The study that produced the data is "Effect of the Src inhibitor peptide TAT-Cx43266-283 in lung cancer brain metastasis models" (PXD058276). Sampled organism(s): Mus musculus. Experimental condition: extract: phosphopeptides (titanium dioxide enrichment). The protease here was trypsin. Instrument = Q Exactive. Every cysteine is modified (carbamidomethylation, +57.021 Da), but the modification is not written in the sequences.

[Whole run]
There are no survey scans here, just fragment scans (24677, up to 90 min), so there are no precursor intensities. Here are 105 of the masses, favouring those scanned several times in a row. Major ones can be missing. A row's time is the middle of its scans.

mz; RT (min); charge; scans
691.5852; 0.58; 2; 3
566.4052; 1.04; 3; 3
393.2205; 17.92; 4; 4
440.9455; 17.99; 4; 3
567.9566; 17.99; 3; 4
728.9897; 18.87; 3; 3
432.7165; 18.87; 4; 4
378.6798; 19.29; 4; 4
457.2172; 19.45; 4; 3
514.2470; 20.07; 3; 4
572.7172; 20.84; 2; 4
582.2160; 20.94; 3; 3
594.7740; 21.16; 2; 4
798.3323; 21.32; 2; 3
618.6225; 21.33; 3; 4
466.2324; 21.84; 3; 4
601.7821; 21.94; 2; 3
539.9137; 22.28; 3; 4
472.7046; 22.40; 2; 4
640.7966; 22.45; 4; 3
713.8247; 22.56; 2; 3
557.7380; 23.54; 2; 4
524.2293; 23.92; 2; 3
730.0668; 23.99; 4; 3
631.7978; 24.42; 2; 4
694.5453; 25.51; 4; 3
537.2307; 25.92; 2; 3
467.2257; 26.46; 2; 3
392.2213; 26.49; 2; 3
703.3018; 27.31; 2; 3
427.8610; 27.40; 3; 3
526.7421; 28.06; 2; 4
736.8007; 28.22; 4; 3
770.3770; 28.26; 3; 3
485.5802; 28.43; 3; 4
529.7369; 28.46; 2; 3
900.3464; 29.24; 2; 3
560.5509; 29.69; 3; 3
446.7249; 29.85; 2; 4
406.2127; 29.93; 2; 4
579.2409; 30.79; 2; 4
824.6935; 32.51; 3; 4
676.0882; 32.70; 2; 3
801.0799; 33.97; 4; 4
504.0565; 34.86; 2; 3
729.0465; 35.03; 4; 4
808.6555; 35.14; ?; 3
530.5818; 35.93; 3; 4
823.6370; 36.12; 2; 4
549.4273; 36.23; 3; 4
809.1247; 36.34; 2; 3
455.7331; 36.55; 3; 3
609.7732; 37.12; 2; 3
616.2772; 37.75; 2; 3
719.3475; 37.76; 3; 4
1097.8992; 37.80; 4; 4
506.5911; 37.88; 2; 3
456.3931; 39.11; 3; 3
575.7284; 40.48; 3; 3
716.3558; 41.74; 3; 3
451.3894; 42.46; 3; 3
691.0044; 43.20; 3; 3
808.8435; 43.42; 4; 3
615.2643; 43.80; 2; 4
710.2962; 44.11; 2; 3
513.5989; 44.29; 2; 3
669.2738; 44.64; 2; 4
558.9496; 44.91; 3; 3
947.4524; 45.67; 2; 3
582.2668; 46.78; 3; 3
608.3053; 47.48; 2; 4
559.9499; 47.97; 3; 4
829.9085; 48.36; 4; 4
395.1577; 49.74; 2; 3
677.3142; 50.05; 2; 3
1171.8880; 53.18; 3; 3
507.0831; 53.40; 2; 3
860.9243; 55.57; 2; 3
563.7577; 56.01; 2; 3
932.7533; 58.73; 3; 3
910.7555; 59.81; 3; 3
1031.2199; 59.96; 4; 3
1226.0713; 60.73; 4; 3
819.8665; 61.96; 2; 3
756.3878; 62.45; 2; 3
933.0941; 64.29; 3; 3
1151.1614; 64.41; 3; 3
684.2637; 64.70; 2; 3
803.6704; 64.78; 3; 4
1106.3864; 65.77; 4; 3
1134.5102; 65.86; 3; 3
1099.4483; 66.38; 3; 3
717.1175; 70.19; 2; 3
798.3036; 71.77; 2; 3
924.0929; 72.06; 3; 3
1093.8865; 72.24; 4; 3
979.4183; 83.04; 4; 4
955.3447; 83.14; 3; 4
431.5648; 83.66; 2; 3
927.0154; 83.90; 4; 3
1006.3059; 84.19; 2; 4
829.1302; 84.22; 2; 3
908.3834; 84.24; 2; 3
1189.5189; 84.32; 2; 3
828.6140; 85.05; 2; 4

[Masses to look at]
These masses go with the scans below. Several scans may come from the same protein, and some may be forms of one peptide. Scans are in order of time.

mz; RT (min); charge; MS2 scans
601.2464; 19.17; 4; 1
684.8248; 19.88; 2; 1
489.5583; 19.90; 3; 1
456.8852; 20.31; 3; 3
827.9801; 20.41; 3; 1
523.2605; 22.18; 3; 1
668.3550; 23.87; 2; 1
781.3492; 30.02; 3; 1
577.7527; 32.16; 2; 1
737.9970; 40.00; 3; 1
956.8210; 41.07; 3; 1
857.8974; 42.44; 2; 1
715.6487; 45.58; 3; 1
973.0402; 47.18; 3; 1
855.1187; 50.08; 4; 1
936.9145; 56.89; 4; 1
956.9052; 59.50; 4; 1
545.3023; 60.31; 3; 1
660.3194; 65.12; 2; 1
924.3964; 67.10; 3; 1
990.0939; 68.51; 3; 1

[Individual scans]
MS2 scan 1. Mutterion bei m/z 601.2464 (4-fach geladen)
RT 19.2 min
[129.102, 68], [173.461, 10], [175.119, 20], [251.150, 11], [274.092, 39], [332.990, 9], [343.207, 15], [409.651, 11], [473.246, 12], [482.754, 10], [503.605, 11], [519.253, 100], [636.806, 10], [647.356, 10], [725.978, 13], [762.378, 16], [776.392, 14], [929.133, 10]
Annotated peaks: 175.119 is y1 +R, 519.253 is y4 +SQE, 647.356 is y5 +K, 776.392 is y6 +E
Top candidate: KPEDSERDS[Phospho]DEEEEKSQER, 30% or KPEDS[Phospho]ERDSDEEEEKSQER, 30%

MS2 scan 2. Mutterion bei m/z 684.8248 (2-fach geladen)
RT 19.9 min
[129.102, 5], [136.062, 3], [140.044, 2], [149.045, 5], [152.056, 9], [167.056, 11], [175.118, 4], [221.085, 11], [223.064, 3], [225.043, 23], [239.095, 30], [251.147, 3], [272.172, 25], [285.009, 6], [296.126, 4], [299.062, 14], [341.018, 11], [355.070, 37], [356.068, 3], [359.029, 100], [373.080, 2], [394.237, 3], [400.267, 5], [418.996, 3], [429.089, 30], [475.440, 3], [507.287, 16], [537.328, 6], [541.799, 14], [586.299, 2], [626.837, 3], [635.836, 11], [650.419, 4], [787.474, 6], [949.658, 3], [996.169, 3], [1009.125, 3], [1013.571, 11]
Annotated peaks: 175.118 is y1 +R, 272.172 is y2 +P, 400.267 is y3 +K, 537.328 is y4 +H, 650.419 is y5 +L, 787.474 is y6 +H, 394.237 is y6²⁺, 1013.571 is y8 +PE, 507.287 is y8²⁺, 541.799 is y9-H3PO4²⁺, 635.836 is precursor-H3PO4²⁺
Top candidate: STS[Phospho]PEHLHKPR, 95%

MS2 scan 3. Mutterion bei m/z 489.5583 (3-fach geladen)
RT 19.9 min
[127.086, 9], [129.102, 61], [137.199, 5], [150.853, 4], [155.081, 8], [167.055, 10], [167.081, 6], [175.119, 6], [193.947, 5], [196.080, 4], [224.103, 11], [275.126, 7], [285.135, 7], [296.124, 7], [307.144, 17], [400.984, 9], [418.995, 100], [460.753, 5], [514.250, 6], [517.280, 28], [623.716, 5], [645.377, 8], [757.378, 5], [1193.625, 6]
Annotated peaks: 307.144 is y2 +CK, 517.280 is y4 +PL, 645.377 is y5 +K, 155.081 is b2 +GP, 129.102 is y1-H2O, 224.103 is b3-H3PO4, 127.086 is a2
Top candidate: GPS[Phospho]PEHHKPLCK, 90%

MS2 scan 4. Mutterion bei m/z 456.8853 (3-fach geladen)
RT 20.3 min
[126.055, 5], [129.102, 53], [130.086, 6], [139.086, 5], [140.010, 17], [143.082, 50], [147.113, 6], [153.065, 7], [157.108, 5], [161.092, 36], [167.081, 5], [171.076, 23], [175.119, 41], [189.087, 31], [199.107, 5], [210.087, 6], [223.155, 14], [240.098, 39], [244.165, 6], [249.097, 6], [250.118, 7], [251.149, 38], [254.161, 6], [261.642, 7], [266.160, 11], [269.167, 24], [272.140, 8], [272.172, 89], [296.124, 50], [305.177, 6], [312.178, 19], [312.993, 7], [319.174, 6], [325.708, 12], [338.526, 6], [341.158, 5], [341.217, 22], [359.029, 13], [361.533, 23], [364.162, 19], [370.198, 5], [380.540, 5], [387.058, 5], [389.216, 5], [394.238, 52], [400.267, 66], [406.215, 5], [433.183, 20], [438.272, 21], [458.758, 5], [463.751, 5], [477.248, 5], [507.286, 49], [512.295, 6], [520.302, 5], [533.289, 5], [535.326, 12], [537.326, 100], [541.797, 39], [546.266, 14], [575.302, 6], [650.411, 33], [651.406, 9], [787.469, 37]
Same neutral mass as scan 2, in a different charge state and at about the same time. The peaks in common include scan 2's y1, y2, y3, y4, y5, y6, y6²⁺ and y8²⁺.
Annotated peaks: 175.119 is y1 +R, 272.172 is y2 +P, 400.267 is y3 +K, 537.326 is y4 +H, 269.167 is y4²⁺, 650.411 is y5 +L, 325.708 is y5²⁺, 787.469 is y6 +H, 394.238 is y6²⁺, 458.758 is y7²⁺ +E, 507.286 is y8²⁺ +P, 338.526 is y8³⁺, 189.087 is b2 +ST, 157.108 is y1-H2O, 254.161 is y2-H2O, 520.302 is y4-NH3, 541.797 is y9-H3PO4²⁺, 171.076 is b2-H2O, 161.092 is a2, 223.155 is int. HL-CO, 251.149 is int. HL, 266.160 is int. HK, 364.162 is int. PEH, 477.248 is int. PEHL
Top candidate: STS[Phospho]PEHLHKPR, 99%

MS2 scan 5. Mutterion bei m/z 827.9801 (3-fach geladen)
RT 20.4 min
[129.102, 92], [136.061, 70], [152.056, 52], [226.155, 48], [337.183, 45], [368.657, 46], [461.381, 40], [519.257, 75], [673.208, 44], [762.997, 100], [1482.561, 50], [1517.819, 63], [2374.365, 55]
Annotated peaks: 519.257 is y4, 226.155 is b2 +KP, 337.183 is b3-H2O
Top candidate: KPEDS[Phospho]ERDS[Phospho]DEEEEKSQER, 55%

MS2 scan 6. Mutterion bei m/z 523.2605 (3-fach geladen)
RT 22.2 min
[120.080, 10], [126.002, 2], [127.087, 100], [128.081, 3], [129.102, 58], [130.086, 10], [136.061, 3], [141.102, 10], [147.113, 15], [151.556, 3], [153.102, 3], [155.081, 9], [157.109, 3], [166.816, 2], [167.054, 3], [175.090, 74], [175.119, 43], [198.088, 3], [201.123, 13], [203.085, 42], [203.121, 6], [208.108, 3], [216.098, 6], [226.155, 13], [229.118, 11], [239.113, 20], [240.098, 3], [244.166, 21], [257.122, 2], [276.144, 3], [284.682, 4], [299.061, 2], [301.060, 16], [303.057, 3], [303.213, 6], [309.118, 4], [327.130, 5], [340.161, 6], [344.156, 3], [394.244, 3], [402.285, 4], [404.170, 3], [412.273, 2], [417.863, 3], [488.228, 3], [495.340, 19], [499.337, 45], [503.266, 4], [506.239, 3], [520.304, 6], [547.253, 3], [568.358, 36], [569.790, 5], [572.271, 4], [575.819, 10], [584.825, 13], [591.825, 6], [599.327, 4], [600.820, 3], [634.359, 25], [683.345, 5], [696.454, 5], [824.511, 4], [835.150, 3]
Annotated peaks: 175.119 is y1 +R, 303.213 is y2 +K, 402.285 is y3 +V, 499.337 is y4 +P, 683.345 is y11²⁺, 203.085 is b2 +AM, 157.109 is y1-H2O, 568.358 is y5-H3PO4, 284.682 is y5-H3PO4²⁺, 696.454 is y6-H3PO4, 824.511 is y7-H3PO4, 520.304 is y9-H3PO4²⁺, 584.825 is y10-H3PO4²⁺, 634.359 is y11-H3PO4²⁺, 175.090 is a2, 198.088 is int. SQ-H2O, 201.123 is int. VE-CO, 216.098 is int. SQ, 229.118 is int. VE, 257.122 is int. QQ, 344.156 is int. SQQ
Top candidate: AMVESQQKS[Phospho]PVKR, 99%

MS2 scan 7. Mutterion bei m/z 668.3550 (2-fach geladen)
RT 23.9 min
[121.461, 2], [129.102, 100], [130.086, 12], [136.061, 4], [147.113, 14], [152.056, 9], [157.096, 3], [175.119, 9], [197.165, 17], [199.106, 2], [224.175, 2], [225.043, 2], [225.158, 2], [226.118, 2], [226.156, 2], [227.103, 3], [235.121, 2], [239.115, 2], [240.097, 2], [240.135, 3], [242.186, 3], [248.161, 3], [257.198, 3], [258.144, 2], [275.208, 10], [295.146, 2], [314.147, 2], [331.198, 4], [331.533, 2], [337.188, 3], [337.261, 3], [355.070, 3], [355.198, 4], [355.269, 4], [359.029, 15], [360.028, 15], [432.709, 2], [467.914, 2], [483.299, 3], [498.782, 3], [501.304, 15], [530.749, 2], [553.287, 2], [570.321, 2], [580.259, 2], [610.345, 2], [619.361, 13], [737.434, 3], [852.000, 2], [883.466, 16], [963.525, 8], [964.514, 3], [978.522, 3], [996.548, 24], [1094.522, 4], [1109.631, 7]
Annotated peaks: 147.113 is y1 +K, 275.208 is y2 +K, 501.304 is y4 +PE, 1094.522 is y9, 242.186 is b2 +KI, 355.269 is b3 +L, 129.102 is y1-H2O, 130.086 is y1-NH3, 257.198 is y2-H2O, 570.321 is y5-H3PO4, 883.466 is y8-H3PO4, 996.548 is y9-H3PO4, 498.782 is y9-H3PO4²⁺, 1109.631 is y10-H3PO4, 224.175 is b2-H2O, 225.158 is b2-NH3, 337.261 is b3-H2O, 737.434 is b7-H3PO4, 963.525 is b9-H3PO4, 619.361 is precursor-H3PO4²⁺, 314.147 is int. GQQ, 337.188 is int. PEK-H2O, 355.198 is int. PEK
Top candidate: KILGQQS[Phospho]PEKK, 99%

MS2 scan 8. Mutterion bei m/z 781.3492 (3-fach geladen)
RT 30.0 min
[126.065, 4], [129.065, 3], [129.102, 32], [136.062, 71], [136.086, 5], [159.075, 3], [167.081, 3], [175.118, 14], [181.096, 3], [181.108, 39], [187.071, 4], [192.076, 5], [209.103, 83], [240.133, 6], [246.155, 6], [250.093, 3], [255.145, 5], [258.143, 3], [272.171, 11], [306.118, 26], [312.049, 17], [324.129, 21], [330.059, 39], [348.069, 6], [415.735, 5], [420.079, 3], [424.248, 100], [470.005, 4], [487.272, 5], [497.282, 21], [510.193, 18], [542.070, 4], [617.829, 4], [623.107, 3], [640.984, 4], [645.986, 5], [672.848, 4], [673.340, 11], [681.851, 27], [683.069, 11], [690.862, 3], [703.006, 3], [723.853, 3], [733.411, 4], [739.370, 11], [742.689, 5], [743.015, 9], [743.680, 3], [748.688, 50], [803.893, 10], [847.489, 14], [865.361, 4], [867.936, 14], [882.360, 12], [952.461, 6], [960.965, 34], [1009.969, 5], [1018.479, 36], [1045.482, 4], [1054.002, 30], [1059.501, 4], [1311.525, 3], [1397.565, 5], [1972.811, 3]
Annotated peaks: 175.118 is y1 +R, 272.171 is y2 +P, 497.282 is y4 +PQ, 847.489 is y7 +PPR, 424.248 is y7²⁺, 209.103 is b2 +HA, 324.129 is b3 +D, 510.193 is b5 +GE, 882.360 is b8 +KED, 255.145 is y2-NH3, 733.411 is y6-NH3, 415.735 is y7-NH3²⁺, 487.272 is y9-H3PO4²⁺, 617.829 is y11-H3PO4²⁺, 681.851 is y12-H3PO4²⁺, 739.370 is y13-H3PO4²⁺, 803.893 is y14-H3PO4²⁺, 867.936 is y15-H3PO4²⁺, 960.965 is y17-H3PO4²⁺, 1018.479 is y18-H3PO4²⁺, 1054.002 is y19-H3PO4²⁺, 306.118 is b3-H2O, 1311.525 is b12-NH3, 1397.565 is b13-H3PO4, 181.108 is a2, 748.688 is precursor-H3PO4³⁺, 159.075 is int. AD-CO, 187.071 is int. AD, 240.133 is int. EK-H2O, 258.143 is int. EK
Top candidate: HADGEKEDQFNGS[Phospho]PPRPQPR, 99%

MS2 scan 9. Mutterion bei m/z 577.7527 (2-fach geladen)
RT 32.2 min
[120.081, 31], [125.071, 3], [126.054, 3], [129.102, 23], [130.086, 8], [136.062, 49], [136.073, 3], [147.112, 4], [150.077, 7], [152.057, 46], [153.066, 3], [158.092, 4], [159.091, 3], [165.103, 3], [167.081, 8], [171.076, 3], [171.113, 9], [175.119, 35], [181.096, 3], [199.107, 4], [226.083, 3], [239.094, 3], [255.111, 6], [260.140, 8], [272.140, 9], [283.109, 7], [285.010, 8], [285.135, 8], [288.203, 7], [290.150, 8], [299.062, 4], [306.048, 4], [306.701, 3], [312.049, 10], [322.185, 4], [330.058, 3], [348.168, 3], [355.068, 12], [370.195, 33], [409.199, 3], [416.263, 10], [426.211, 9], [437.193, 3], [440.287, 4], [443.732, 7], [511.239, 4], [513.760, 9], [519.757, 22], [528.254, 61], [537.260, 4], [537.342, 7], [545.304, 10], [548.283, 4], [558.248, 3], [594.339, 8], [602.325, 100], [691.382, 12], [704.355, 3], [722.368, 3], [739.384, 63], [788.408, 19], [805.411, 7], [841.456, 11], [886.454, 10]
Annotated peaks: 175.119 is y1 +R, 288.203 is y2 +L, 416.263 is y3 +Q, 545.304 is y4 +E, 602.325 is y5 +G, 739.384 is y6 +H, 370.195 is y6²⁺, 886.454 is y7 +F, 443.732 is y7²⁺, 158.092 is y1-NH3, 171.076 is b2-H3PO4, 285.135 is int. FH, 120.081 is imm F
Top candidate: S[Phospho]TFHGEQLR, 90% or ST[Phospho]FHGEQLR, 10%

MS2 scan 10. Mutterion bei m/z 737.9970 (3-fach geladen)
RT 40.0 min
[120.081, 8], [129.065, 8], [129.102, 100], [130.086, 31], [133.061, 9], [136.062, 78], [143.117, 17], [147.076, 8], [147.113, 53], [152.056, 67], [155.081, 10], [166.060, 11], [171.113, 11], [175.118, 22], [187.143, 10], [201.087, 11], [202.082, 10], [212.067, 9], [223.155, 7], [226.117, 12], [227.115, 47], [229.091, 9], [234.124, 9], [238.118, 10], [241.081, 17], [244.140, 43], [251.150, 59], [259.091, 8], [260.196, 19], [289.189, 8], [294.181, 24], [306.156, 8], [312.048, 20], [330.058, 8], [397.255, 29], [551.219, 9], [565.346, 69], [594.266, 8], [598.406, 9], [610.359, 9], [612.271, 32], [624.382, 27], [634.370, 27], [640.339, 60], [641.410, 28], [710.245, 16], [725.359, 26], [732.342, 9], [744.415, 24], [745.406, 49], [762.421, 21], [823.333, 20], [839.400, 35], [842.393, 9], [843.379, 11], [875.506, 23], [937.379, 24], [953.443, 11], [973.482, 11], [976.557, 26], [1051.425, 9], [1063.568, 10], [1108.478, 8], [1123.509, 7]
Annotated peaks: 147.113 is y1 +K, 260.196 is y2 +L, 397.255 is y3 +H, 565.346 is y5 +PA, 732.342 is y6 +S[Phospho], 973.482 is y8 +LQ, 244.140 is b2 +SR, 710.245 is b6, 823.333 is b7 +L, 937.379 is b8 +N, 1051.425 is b9 +N, 129.102 is y1-H2O, 130.086 is y1-NH3, 634.370 is y6-H3PO4, 762.421 is y7-H3PO4, 842.393 is y7-H2O, 843.379 is y7-NH3, 875.506 is y8-H3PO4, 976.557 is y9-H3PO4, 227.115 is b2-NH3, 612.271 is b6-H3PO4, 725.359 is b7-H3PO4, 839.400 is b8-H3PO4, 953.443 is b9-H3PO4, 202.082 is int. NS, 223.155 is int. HL-CO, 229.091 is int. NN, 251.150 is int. HL, 306.156 is int. PAH
Top candidate: SRPSS[Phospho]DLNNSTLQS[Phospho]PAHLK, 55% or SRPS[Phospho]SDLNNSTLQS[Phospho]PAHLK, 45%

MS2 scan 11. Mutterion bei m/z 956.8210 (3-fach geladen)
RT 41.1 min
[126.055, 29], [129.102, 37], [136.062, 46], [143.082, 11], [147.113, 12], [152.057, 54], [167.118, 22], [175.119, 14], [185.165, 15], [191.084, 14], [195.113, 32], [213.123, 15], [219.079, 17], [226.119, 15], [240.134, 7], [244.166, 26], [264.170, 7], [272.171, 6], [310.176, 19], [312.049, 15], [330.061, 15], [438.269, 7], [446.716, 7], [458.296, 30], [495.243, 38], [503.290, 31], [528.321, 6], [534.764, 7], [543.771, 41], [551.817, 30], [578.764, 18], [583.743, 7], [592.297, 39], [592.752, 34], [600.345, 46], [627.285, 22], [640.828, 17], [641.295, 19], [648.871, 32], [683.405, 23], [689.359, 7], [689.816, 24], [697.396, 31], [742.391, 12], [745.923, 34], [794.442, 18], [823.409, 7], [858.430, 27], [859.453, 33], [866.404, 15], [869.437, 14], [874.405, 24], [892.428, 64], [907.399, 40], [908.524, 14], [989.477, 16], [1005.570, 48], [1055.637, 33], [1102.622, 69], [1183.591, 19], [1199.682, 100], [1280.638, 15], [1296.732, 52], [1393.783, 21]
Annotated peaks: 147.113 is y1 +K, 458.296 is y4 +PTL, 683.405 is y6 +PQ, 908.524 is y8 +PQ, 1005.570 is y9 +P, 503.290 is y9²⁺, 1102.622 is y10 +P, 551.817 is y10²⁺, 1199.682 is y11 +P, 600.345 is y11²⁺, 1296.732 is y12 +P, 648.871 is y12²⁺, 1393.783 is y13 +P, 697.396 is y13²⁺, 745.923 is y14²⁺ +P, 794.442 is y15²⁺ +P, 823.409 is b7, 592.752 is b10²⁺ +S[Phospho]PP, 641.295 is b11²⁺ +P, 689.816 is b12²⁺ +P, 129.102 is y1-H2O, 892.428 is b8-H3PO4, 446.716 is b8-H3PO4²⁺, 989.477 is b9-H3PO4, 495.243 is b9-H3PO4²⁺, 543.771 is b10-H3PO4²⁺, 583.743 is b10-H2O²⁺, 1183.591 is b11-H3PO4, 592.297 is b11-H3PO4²⁺, 1280.638 is b12-H3PO4, 640.828 is b12-H3PO4²⁺, 689.359 is b13-H3PO4²⁺, 185.165 is a2, 167.118 is int. PP-CO, 195.113 is int. PP, 226.119 is int. PQ
Top candidate: VISHDRDS[Phospho]PPPPPPPPPPPQPQPTLK, 98%

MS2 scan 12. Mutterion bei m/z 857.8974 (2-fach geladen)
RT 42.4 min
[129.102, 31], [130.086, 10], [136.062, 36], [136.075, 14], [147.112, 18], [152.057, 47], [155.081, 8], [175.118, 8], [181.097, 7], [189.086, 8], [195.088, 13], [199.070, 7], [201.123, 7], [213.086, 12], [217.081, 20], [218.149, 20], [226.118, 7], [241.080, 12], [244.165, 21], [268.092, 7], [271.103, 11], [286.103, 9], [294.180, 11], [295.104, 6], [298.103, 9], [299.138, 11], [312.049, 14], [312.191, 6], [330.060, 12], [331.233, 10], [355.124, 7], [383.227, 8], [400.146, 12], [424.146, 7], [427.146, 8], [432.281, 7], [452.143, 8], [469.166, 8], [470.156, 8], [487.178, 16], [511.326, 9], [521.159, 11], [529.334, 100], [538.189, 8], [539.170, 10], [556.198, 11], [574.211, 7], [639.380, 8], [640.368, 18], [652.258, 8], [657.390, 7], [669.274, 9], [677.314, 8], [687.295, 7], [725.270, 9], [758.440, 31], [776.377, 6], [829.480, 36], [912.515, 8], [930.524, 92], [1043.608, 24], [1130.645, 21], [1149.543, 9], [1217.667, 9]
Annotated peaks: 147.112 is y1 +K, 218.149 is y2 +A, 331.233 is y3 +L, 432.281 is y4 +T, 529.334 is y5 +P, 657.390 is y6 +Q, 758.440 is y7 +T, 829.480 is y8 +A, 930.524 is y9 +T, 1043.608 is y10 +I, 1130.645 is y11 +S, 1217.667 is y12 +S, 217.081 is b2 +SE, 129.102 is y1-H2O, 130.086 is y1-NH3, 201.123 is y2-NH3, 511.326 is y5-H2O, 639.380 is y6-H2O, 640.368 is y6-NH3, 912.515 is y9-H2O, 199.070 is b2-H2O, 286.103 is b3-H3PO4, 400.146 is b4-H3PO4, 487.178 is b5-H3PO4, 574.211 is b6-H3PO4, 687.295 is b7-H3PO4, 189.086 is a2, 226.118 is int. QP, 294.180 is int. PTL-H2O, 312.191 is int. PTL, 383.227 is int. PTLA
Top candidate: SES[Phospho]NSSITATQPTLAK, 95%

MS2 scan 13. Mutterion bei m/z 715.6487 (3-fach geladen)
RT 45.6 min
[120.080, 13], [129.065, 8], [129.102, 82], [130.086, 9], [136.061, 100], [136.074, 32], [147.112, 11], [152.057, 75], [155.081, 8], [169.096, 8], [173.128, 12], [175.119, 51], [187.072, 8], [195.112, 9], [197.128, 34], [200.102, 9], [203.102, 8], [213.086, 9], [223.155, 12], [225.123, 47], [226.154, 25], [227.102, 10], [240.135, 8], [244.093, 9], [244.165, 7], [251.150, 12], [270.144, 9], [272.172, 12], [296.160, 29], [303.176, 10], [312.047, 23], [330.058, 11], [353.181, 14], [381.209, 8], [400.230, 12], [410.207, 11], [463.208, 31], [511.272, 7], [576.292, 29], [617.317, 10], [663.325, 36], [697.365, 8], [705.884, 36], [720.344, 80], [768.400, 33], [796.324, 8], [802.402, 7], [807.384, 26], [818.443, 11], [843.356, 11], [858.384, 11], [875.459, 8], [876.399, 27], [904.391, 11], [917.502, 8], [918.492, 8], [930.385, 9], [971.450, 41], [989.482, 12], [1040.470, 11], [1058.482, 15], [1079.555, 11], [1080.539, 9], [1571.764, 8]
Annotated peaks: 175.119 is y1 +R, 303.176 is y2 +Q, 463.208 is y3 +C, 576.292 is y4 +L, 663.325 is y5 +S, 720.344 is y6 +G, 807.384 is y7 +S, 226.154 is b2 +KP, 971.450 is b9, 1058.482 is b10 +S, 876.399 is y8-H3PO4, 989.482 is y9-H3PO4, 1040.470 is b10-H2O, 244.093 is int. EGG, 120.080 is imm F
Top candidate: KPPEFEGGESLS[Phospho]SGSLCQR, 98%

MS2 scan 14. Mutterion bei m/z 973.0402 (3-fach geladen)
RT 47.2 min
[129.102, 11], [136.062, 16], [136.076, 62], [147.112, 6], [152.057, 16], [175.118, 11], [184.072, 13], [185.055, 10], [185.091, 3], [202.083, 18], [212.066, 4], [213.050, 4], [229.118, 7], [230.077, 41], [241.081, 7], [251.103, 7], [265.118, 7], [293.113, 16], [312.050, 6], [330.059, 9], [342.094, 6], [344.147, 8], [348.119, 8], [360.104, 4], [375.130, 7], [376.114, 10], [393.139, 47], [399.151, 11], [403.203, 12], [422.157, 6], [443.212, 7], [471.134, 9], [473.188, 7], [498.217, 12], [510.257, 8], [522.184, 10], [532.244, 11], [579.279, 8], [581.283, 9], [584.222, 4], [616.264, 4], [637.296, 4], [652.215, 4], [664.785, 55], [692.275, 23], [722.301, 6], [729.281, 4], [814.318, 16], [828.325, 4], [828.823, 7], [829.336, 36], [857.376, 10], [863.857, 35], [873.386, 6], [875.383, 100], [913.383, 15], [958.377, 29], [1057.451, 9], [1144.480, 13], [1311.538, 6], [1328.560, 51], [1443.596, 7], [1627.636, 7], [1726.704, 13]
Annotated peaks: 175.118 is y1 +R, 403.203 is y3 +NN, 532.244 is y4 +E, 692.275 is y5 +C, 829.336 is y6 +H, 958.377 is y7 +E, 1057.451 is y8 +V, 1144.480 is y9 +S, 616.264 is y10²⁺ +S, 1328.560 is y11 +P, 664.785 is y11²⁺, 1443.596 is y12 +D, 722.301 is y12²⁺, 230.077 is b2 +ND, 393.139 is b3 +Y, 522.184 is b4 +E, 1311.538 is y11-NH3, 1627.636 is y14-H3PO4, 814.318 is y14-H3PO4²⁺, 1726.704 is y15-H3PO4, 863.857 is y15-H3PO4²⁺, 913.383 is y16-H3PO4²⁺, 212.066 is b2-H2O, 213.050 is b2-NH3, 375.130 is b3-H2O, 376.114 is b3-NH3, 202.083 is a2, 185.091 is int. PS, 229.118 is int. DL, 265.118 is int. YE-CO, 293.113 is int. YE, 342.094 is int. EDD-H2O, 344.147 is int. DDL, 360.104 is int. EDD, 422.157 is int. YEE, 443.212 is int. DDLV, 473.188 is int. EDDL, 637.296 is int. PSSVEH, 136.076 is imm Y
Top candidate: NDYEEDDLVVS[Phospho]DDPSSVEHCENNR, 99%

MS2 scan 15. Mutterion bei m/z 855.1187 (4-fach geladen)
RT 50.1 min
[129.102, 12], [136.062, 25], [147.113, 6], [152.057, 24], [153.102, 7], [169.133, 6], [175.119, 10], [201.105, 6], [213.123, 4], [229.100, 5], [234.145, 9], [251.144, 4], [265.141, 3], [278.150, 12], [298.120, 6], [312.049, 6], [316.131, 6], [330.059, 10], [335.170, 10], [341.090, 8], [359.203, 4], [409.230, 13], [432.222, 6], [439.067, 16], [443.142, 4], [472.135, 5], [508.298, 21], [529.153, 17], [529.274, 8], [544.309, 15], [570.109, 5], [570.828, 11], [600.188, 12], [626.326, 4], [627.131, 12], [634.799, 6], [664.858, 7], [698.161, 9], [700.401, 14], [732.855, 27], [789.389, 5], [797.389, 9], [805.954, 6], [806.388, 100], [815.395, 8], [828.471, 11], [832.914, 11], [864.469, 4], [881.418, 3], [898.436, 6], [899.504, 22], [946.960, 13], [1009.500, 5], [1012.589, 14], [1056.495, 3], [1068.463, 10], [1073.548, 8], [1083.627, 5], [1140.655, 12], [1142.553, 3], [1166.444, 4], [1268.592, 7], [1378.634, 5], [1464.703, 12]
Annotated peaks: 175.119 is y1 +R, 409.230 is y3 +PH, 508.298 is y4 +V, 881.418 is y7 +EED, 1009.500 is y8 +K, 1268.592 is y11 +SGD, 634.799 is y11²⁺, 1464.703 is y13 +PV, 732.855 is y13²⁺, 789.389 is y14²⁺ +L, 832.914 is y15²⁺ +S, 898.436 is y16²⁺ +M, 946.960 is y17²⁺ +P, 1166.444 is b11, 278.150 is b3-H3PO4, 335.170 is b4-H3PO4, 432.222 is b5-H3PO4, 529.274 is b6-H3PO4, 626.326 is b7-H3PO4, 1068.463 is b11-H3PO4, 298.120 is int. PMS-H2O, 316.131 is int. PMS, 443.142 is int. PDDD
Top candidate: T[Phospho]PPGPPPPDDDEDDPMSLPVSGDKEEDVPHR, 99%

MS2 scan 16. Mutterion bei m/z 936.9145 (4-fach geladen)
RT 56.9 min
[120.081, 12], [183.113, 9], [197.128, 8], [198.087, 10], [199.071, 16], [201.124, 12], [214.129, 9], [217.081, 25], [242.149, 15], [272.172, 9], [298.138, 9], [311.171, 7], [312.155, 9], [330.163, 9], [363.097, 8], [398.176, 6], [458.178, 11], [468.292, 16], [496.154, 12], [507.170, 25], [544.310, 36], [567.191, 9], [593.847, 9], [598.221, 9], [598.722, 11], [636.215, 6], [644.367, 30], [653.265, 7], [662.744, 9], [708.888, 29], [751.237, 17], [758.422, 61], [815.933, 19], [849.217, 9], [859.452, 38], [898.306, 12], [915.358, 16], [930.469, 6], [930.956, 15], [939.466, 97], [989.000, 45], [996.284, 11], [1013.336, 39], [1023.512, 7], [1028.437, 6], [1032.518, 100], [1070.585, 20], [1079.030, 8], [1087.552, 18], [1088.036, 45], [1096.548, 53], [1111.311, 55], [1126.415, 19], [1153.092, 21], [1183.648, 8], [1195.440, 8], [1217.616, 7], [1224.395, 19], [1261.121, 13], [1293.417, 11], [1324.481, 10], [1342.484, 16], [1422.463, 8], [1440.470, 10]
Annotated peaks: 272.172 is y2 +PR, 468.292 is y4 +PV, 544.310 is y9²⁺, 593.847 is y10²⁺ +V, 644.367 is y11²⁺ +T, 708.888 is y12²⁺ +E, 758.422 is y13²⁺ +V, 815.933 is y14²⁺ +D, 859.452 is y15²⁺ +S, 939.466 is y16²⁺ +C, 989.000 is y17²⁺ +V, 1032.518 is y18²⁺ +S, 1096.548 is y19²⁺ +Q, 1153.092 is y20²⁺ +I, 1217.616 is y21²⁺ +E, 1261.121 is y22²⁺ +S, 214.129 is b2 +RG, 496.154 is b4 +S[Phospho]D, 567.191 is b5 +A, 849.217 is b7 +S[Phospho]D, 996.284 is b8 +F, 1111.311 is b9 +D, 1224.395 is b10 +I, 1440.470 is b12 +SE, 1070.585 is y9-NH3, 930.469 is y16-H2O²⁺, 930.956 is y16-NH3²⁺, 1023.512 is y18-H2O²⁺, 1088.036 is y19-NH3²⁺, 398.176 is b4-H3PO4, 636.215 is b6-H3PO4, 751.237 is b7-H3PO4, 898.306 is b8-H3PO4, 1013.336 is b9-H3PO4, 507.170 is b9-H3PO4²⁺, 1126.415 is b10-H3PO4, 1293.417 is b11-H2O, 1342.484 is b12-H3PO4, 1422.463 is b12-H2O, 183.113 is int. IS-H2O, 197.128 is int. VP, 199.071 is int. SE-H2O, 201.124 is int. IS, 217.081 is int. SE, 242.149 is int. IQ, 312.155 is int. ISE-H2O, 330.163 is int. ISE, 363.097 is int. CSD, 120.081 is imm F
Top candidate: RGS[Phospho]DAS[Phospho]DFDISEIQSVCSDVETVPQTHRPVPR, 99%

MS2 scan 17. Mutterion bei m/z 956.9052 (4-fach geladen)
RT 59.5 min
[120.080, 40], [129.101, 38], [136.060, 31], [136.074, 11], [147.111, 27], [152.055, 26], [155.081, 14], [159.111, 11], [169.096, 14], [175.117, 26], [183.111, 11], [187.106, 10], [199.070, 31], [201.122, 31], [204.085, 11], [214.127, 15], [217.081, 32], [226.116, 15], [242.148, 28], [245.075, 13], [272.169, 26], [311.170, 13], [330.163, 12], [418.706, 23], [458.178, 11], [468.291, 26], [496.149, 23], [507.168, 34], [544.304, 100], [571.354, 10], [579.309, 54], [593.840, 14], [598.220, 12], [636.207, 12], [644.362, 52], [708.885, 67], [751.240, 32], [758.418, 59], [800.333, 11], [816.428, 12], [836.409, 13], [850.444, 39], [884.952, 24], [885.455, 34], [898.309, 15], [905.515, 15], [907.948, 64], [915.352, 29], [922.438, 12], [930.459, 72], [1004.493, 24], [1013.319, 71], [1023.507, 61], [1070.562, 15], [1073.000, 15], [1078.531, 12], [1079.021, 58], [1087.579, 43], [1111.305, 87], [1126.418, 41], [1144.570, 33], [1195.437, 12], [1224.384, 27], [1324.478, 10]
Compared with scan 16, the neutral mass is about 79.96 Da heavier. Recurring here: scan 16's b10, y2, y4, y9²⁺, y10²⁺, y11²⁺, y12²⁺ and y13²⁺.
Annotated peaks: 175.117 is y1 +R, 272.169 is y2 +P, 468.291 is y4 +PV, 544.304 is y9²⁺, 593.840 is y10²⁺ +V, 644.362 is y11²⁺ +T, 708.885 is y12²⁺ +E, 758.418 is y13²⁺ +V, 214.127 is b2 +RG, 496.149 is b4 +S[Phospho]D, 1111.305 is b9, 1224.384 is b10 +I, 850.444 is y15-H3PO4²⁺, 930.459 is y16-H3PO4²⁺, 1023.507 is y18-H3PO4²⁺, 636.207 is b6-H3PO4, 751.240 is b7-H3PO4, 898.309 is b8-H3PO4, 1013.319 is b9-H3PO4, 507.168 is b9-H3PO4²⁺, 1126.418 is b10-H3PO4, 159.111 is int. SV-CO, 169.096 is int. SV-H2O, 183.111 is int. IS-H2O, 187.106 is int. SV, 199.070 is int. SE-H2O, 201.122 is int. IS, 217.081 is int. SE, 226.116 is int. PQ, 242.148 is int. IQ, 330.163 is int. ISE, 120.080 is imm F
Top candidate: RGS[Phospho]DAS[Phospho]DFDISEIQSVCS[Phospho]DVETVPQTHRPVPR, 95%

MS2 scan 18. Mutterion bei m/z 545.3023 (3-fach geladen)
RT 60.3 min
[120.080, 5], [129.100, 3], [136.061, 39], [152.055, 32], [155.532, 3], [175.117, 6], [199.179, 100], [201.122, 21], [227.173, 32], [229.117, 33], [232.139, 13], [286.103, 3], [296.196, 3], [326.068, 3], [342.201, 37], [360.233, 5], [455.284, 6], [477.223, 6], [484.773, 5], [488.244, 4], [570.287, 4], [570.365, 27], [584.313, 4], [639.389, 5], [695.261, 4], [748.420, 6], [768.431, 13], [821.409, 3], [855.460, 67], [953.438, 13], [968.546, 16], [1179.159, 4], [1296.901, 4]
Annotated peaks: 175.117 is y1 +R, 232.139 is y2 +G, 360.233 is y3 +K, 570.365 is y5 +PI, 953.438 is y8 +SES[Phospho], 477.223 is y8²⁺, 227.173 is b2 +II, 455.284 is b4 +LD, 639.389 is y6-H3PO4, 768.431 is y7-H3PO4, 855.460 is y8-H3PO4, 968.546 is y9-H3PO4, 484.773 is y9-H3PO4²⁺, 199.179 is a2, 201.122 is int. IS, 229.117 is int. LD, 342.201 is int. ILD
Top candidate: IILDLISES[Phospho]PIKGR, 99%

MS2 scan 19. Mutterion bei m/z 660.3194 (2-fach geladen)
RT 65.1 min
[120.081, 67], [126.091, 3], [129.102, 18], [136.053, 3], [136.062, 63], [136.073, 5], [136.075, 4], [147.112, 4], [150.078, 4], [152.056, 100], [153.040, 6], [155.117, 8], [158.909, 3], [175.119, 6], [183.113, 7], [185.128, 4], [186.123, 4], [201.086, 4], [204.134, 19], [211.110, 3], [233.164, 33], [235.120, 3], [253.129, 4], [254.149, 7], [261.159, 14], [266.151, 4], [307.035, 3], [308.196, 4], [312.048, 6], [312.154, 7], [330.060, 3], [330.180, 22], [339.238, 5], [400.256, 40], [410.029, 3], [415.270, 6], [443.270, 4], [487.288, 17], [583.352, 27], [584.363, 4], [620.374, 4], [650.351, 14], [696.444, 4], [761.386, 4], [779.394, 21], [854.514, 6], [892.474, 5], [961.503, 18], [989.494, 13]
Annotated peaks: 147.112 is y1 +K, 204.134 is y2 +G, 400.256 is y4 +PV, 487.288 is y5 +S, 650.351 is y6 +Y, 779.394 is y7 +E, 892.474 is y8 +L, 261.159 is b2 +FL, 129.102 is y1-H2O, 186.123 is y2-H2O, 761.386 is y7-H2O, 961.503 is y9-H3PO4, 330.180 is b3-H3PO4, 443.270 is b4-H3PO4, 233.164 is a2, 254.149 is int. PVG, 120.081 is imm F, 136.075 is imm Y
Top candidate: FLS[Phospho]LEYSPVGK, 99%

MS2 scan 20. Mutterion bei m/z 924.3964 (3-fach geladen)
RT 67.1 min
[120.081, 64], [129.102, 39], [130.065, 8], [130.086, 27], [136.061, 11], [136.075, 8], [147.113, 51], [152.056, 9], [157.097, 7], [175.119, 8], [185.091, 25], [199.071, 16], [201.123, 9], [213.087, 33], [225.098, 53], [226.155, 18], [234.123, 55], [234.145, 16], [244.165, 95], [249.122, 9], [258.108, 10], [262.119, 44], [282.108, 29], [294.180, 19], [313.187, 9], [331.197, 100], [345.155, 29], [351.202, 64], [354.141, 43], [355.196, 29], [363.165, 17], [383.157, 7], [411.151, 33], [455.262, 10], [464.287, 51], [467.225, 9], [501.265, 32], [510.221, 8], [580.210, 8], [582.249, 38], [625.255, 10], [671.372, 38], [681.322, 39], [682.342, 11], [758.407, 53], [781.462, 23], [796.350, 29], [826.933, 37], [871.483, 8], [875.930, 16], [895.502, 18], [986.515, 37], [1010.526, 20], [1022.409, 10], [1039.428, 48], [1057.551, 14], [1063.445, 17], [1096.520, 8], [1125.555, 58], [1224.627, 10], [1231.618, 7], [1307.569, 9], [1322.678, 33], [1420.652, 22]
Annotated peaks: 147.113 is y1 +K, 294.180 is y2 +F, 351.202 is y3 +G, 464.287 is y4 +L, 781.462 is y7 +GFL, 895.502 is y8 +N, 1010.526 is y9 +D, 1125.555 is y10 +D, 1224.627 is y11 +V, 225.098 is b2 +SH, 354.141 is b3 +E, 467.225 is b4 +L, 582.249 is b5 +D, 681.322 is b6 +V, 796.350 is b7 +D, 1039.428 is b9 +EN, 129.102 is y1-H2O, 130.086 is y1-NH3, 1022.409 is b9-NH3, 120.081 is imm F
Top candidate: SHELDVDENPDS[Phospho]EVDDNGFLLGFK, 99%

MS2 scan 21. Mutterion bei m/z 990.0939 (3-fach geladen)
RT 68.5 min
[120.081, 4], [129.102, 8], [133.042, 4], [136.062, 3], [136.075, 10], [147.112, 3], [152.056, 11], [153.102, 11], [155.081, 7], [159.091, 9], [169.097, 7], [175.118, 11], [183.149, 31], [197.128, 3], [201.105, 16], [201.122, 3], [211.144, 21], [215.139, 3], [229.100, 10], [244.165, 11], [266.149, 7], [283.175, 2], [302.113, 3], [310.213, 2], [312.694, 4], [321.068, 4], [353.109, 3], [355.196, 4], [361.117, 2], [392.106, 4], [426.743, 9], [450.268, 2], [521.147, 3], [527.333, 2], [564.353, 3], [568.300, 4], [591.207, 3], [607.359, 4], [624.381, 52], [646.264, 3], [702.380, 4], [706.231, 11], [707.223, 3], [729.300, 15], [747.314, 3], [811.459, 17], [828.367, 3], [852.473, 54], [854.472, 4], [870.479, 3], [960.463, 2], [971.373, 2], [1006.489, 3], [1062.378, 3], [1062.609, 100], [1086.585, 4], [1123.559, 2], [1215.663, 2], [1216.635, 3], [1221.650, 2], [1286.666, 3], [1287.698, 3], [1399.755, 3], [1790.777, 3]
Annotated peaks: 175.118 is y1 +R, 527.333 is y5, 624.381 is y6 +P, 312.694 is y6²⁺, 852.473 is y8 +PM, 426.743 is y8²⁺, 1062.609 is y10 +PL, 607.359 is y6-NH3, 155.081 is int. PG, 183.149 is int. PL-CO, 197.128 is int. VP, 201.105 is int. PM-CO, 211.144 is int. PL, 229.100 is int. PM, 302.113 is int. WD, 310.213 is int. VPL, 450.268 is int. PGPVV, 136.075 is imm Y, 159.091 is imm W
Top candidate: GSWDS[Phospho]QQDGSGYESDGAVPLPMPGPVVR, 20% or GSWDSQQDGSGYES[Phospho]DGAVPLPMPGPVVR, 15% or GS[Phospho]WDSQQDGSGYESDGAVPLPMPGPVVR, 10% or GSWDSQQDGS[Phospho]GYESDGAVPLPMPGPVVR, 5%

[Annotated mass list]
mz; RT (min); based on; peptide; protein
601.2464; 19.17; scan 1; KPEDSERDS[Phospho]DEEEEKSQER (only a guess); Arid4a, if the peptide is right
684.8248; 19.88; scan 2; STS[Phospho]PEHLHKPR; Ccdc85a
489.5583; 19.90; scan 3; GPS[Phospho]PEHHKPLCK; Ccdc85a
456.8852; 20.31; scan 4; STS[Phospho]PEHLHKPR; Ccdc85a
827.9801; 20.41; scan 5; KPEDS[Phospho]ERDS[Phospho]DEEEEKSQER (uncertain); Arid4a, if the peptide is right
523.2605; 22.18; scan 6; AMVESQQKS[Phospho]PVKR; Dst
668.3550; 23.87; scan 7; KILGQQS[Phospho]PEKK; Arid4a
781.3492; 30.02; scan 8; HADGEKEDQFNGS[Phospho]PPRPQPR; Virma
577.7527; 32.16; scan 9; S[Phospho]TFHGEQLR (site uncertain); Mark1
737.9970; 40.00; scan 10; SRPSS[Phospho]DLNNSTLQS[Phospho]PAHLK (site uncertain); Mark1
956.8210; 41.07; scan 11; VISHDRDS[Phospho]PPPPPPPPPPPQPQPTLK; Virma
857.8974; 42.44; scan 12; SES[Phospho]NSSITATQPTLAK; Dst
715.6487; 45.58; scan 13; KPPEFEGGESLS[Phospho]SGSLCQR; Mark1
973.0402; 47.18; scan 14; NDYEEDDLVVS[Phospho]DDPSSVEHCENNR; Tgs1
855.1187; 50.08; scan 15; T[Phospho]PPGPPPPDDDEDDPMSLPVSGDKEEDVPHR; Virma
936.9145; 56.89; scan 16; RGS[Phospho]DAS[Phospho]DFDISEIQSVCSDVETVPQTHRPVPR; Dst
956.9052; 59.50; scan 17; RGS[Phospho]DAS[Phospho]DFDISEIQSVCS[Phospho]DVETVPQTHRPVPR; Dst
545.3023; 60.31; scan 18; IILDLISES[Phospho]PIKGR; Hnrnpk
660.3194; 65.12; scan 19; FLS[Phospho]LEYSPVGK; Arhgap39
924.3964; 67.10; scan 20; SHELDVDENPDS[Phospho]EVDDNGFLLGFK; Tgs1
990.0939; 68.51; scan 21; GSWDS[Phospho]QQDGSGYESDGAVPLPMPGPVVR (only a guess); Arhgap39, if the peptide is right

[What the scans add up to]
- Scans 2, 3 and 4: 2 peptides of Coiled-coil domain-containing protein 85A (Ccdc85a, Q5SP85). These scans cover residues 248-258 and 271-282 of its 500 residues.
- Scans 6, 12, 16 and 17: 3 peptides of Dystonin (Dst, Q91ZU6). These scans cover residues 1373-1385, 7184-7199 and 7331-7362 of its 7393 residues.
- Scans 8, 11 and 15: 3 peptides of Protein virilizer homolog (Virma, A2AIV2). These scans cover residues 131-156, 161-180 and 184-214 of its 1811 residues.
- Scans 9, 10 and 13: 3 peptides of Serine/threonine-protein kinase MARK1 (Mark1, Q8VHJ5). These scans cover residues 371-408 and 612-620 of its 795 residues.
- Scans 14 and 20: 2 peptides of Trimethylguanosine synthase (Tgs1, Q923W1). These scans cover residues 142-165 and 420-443 of its 853 residues.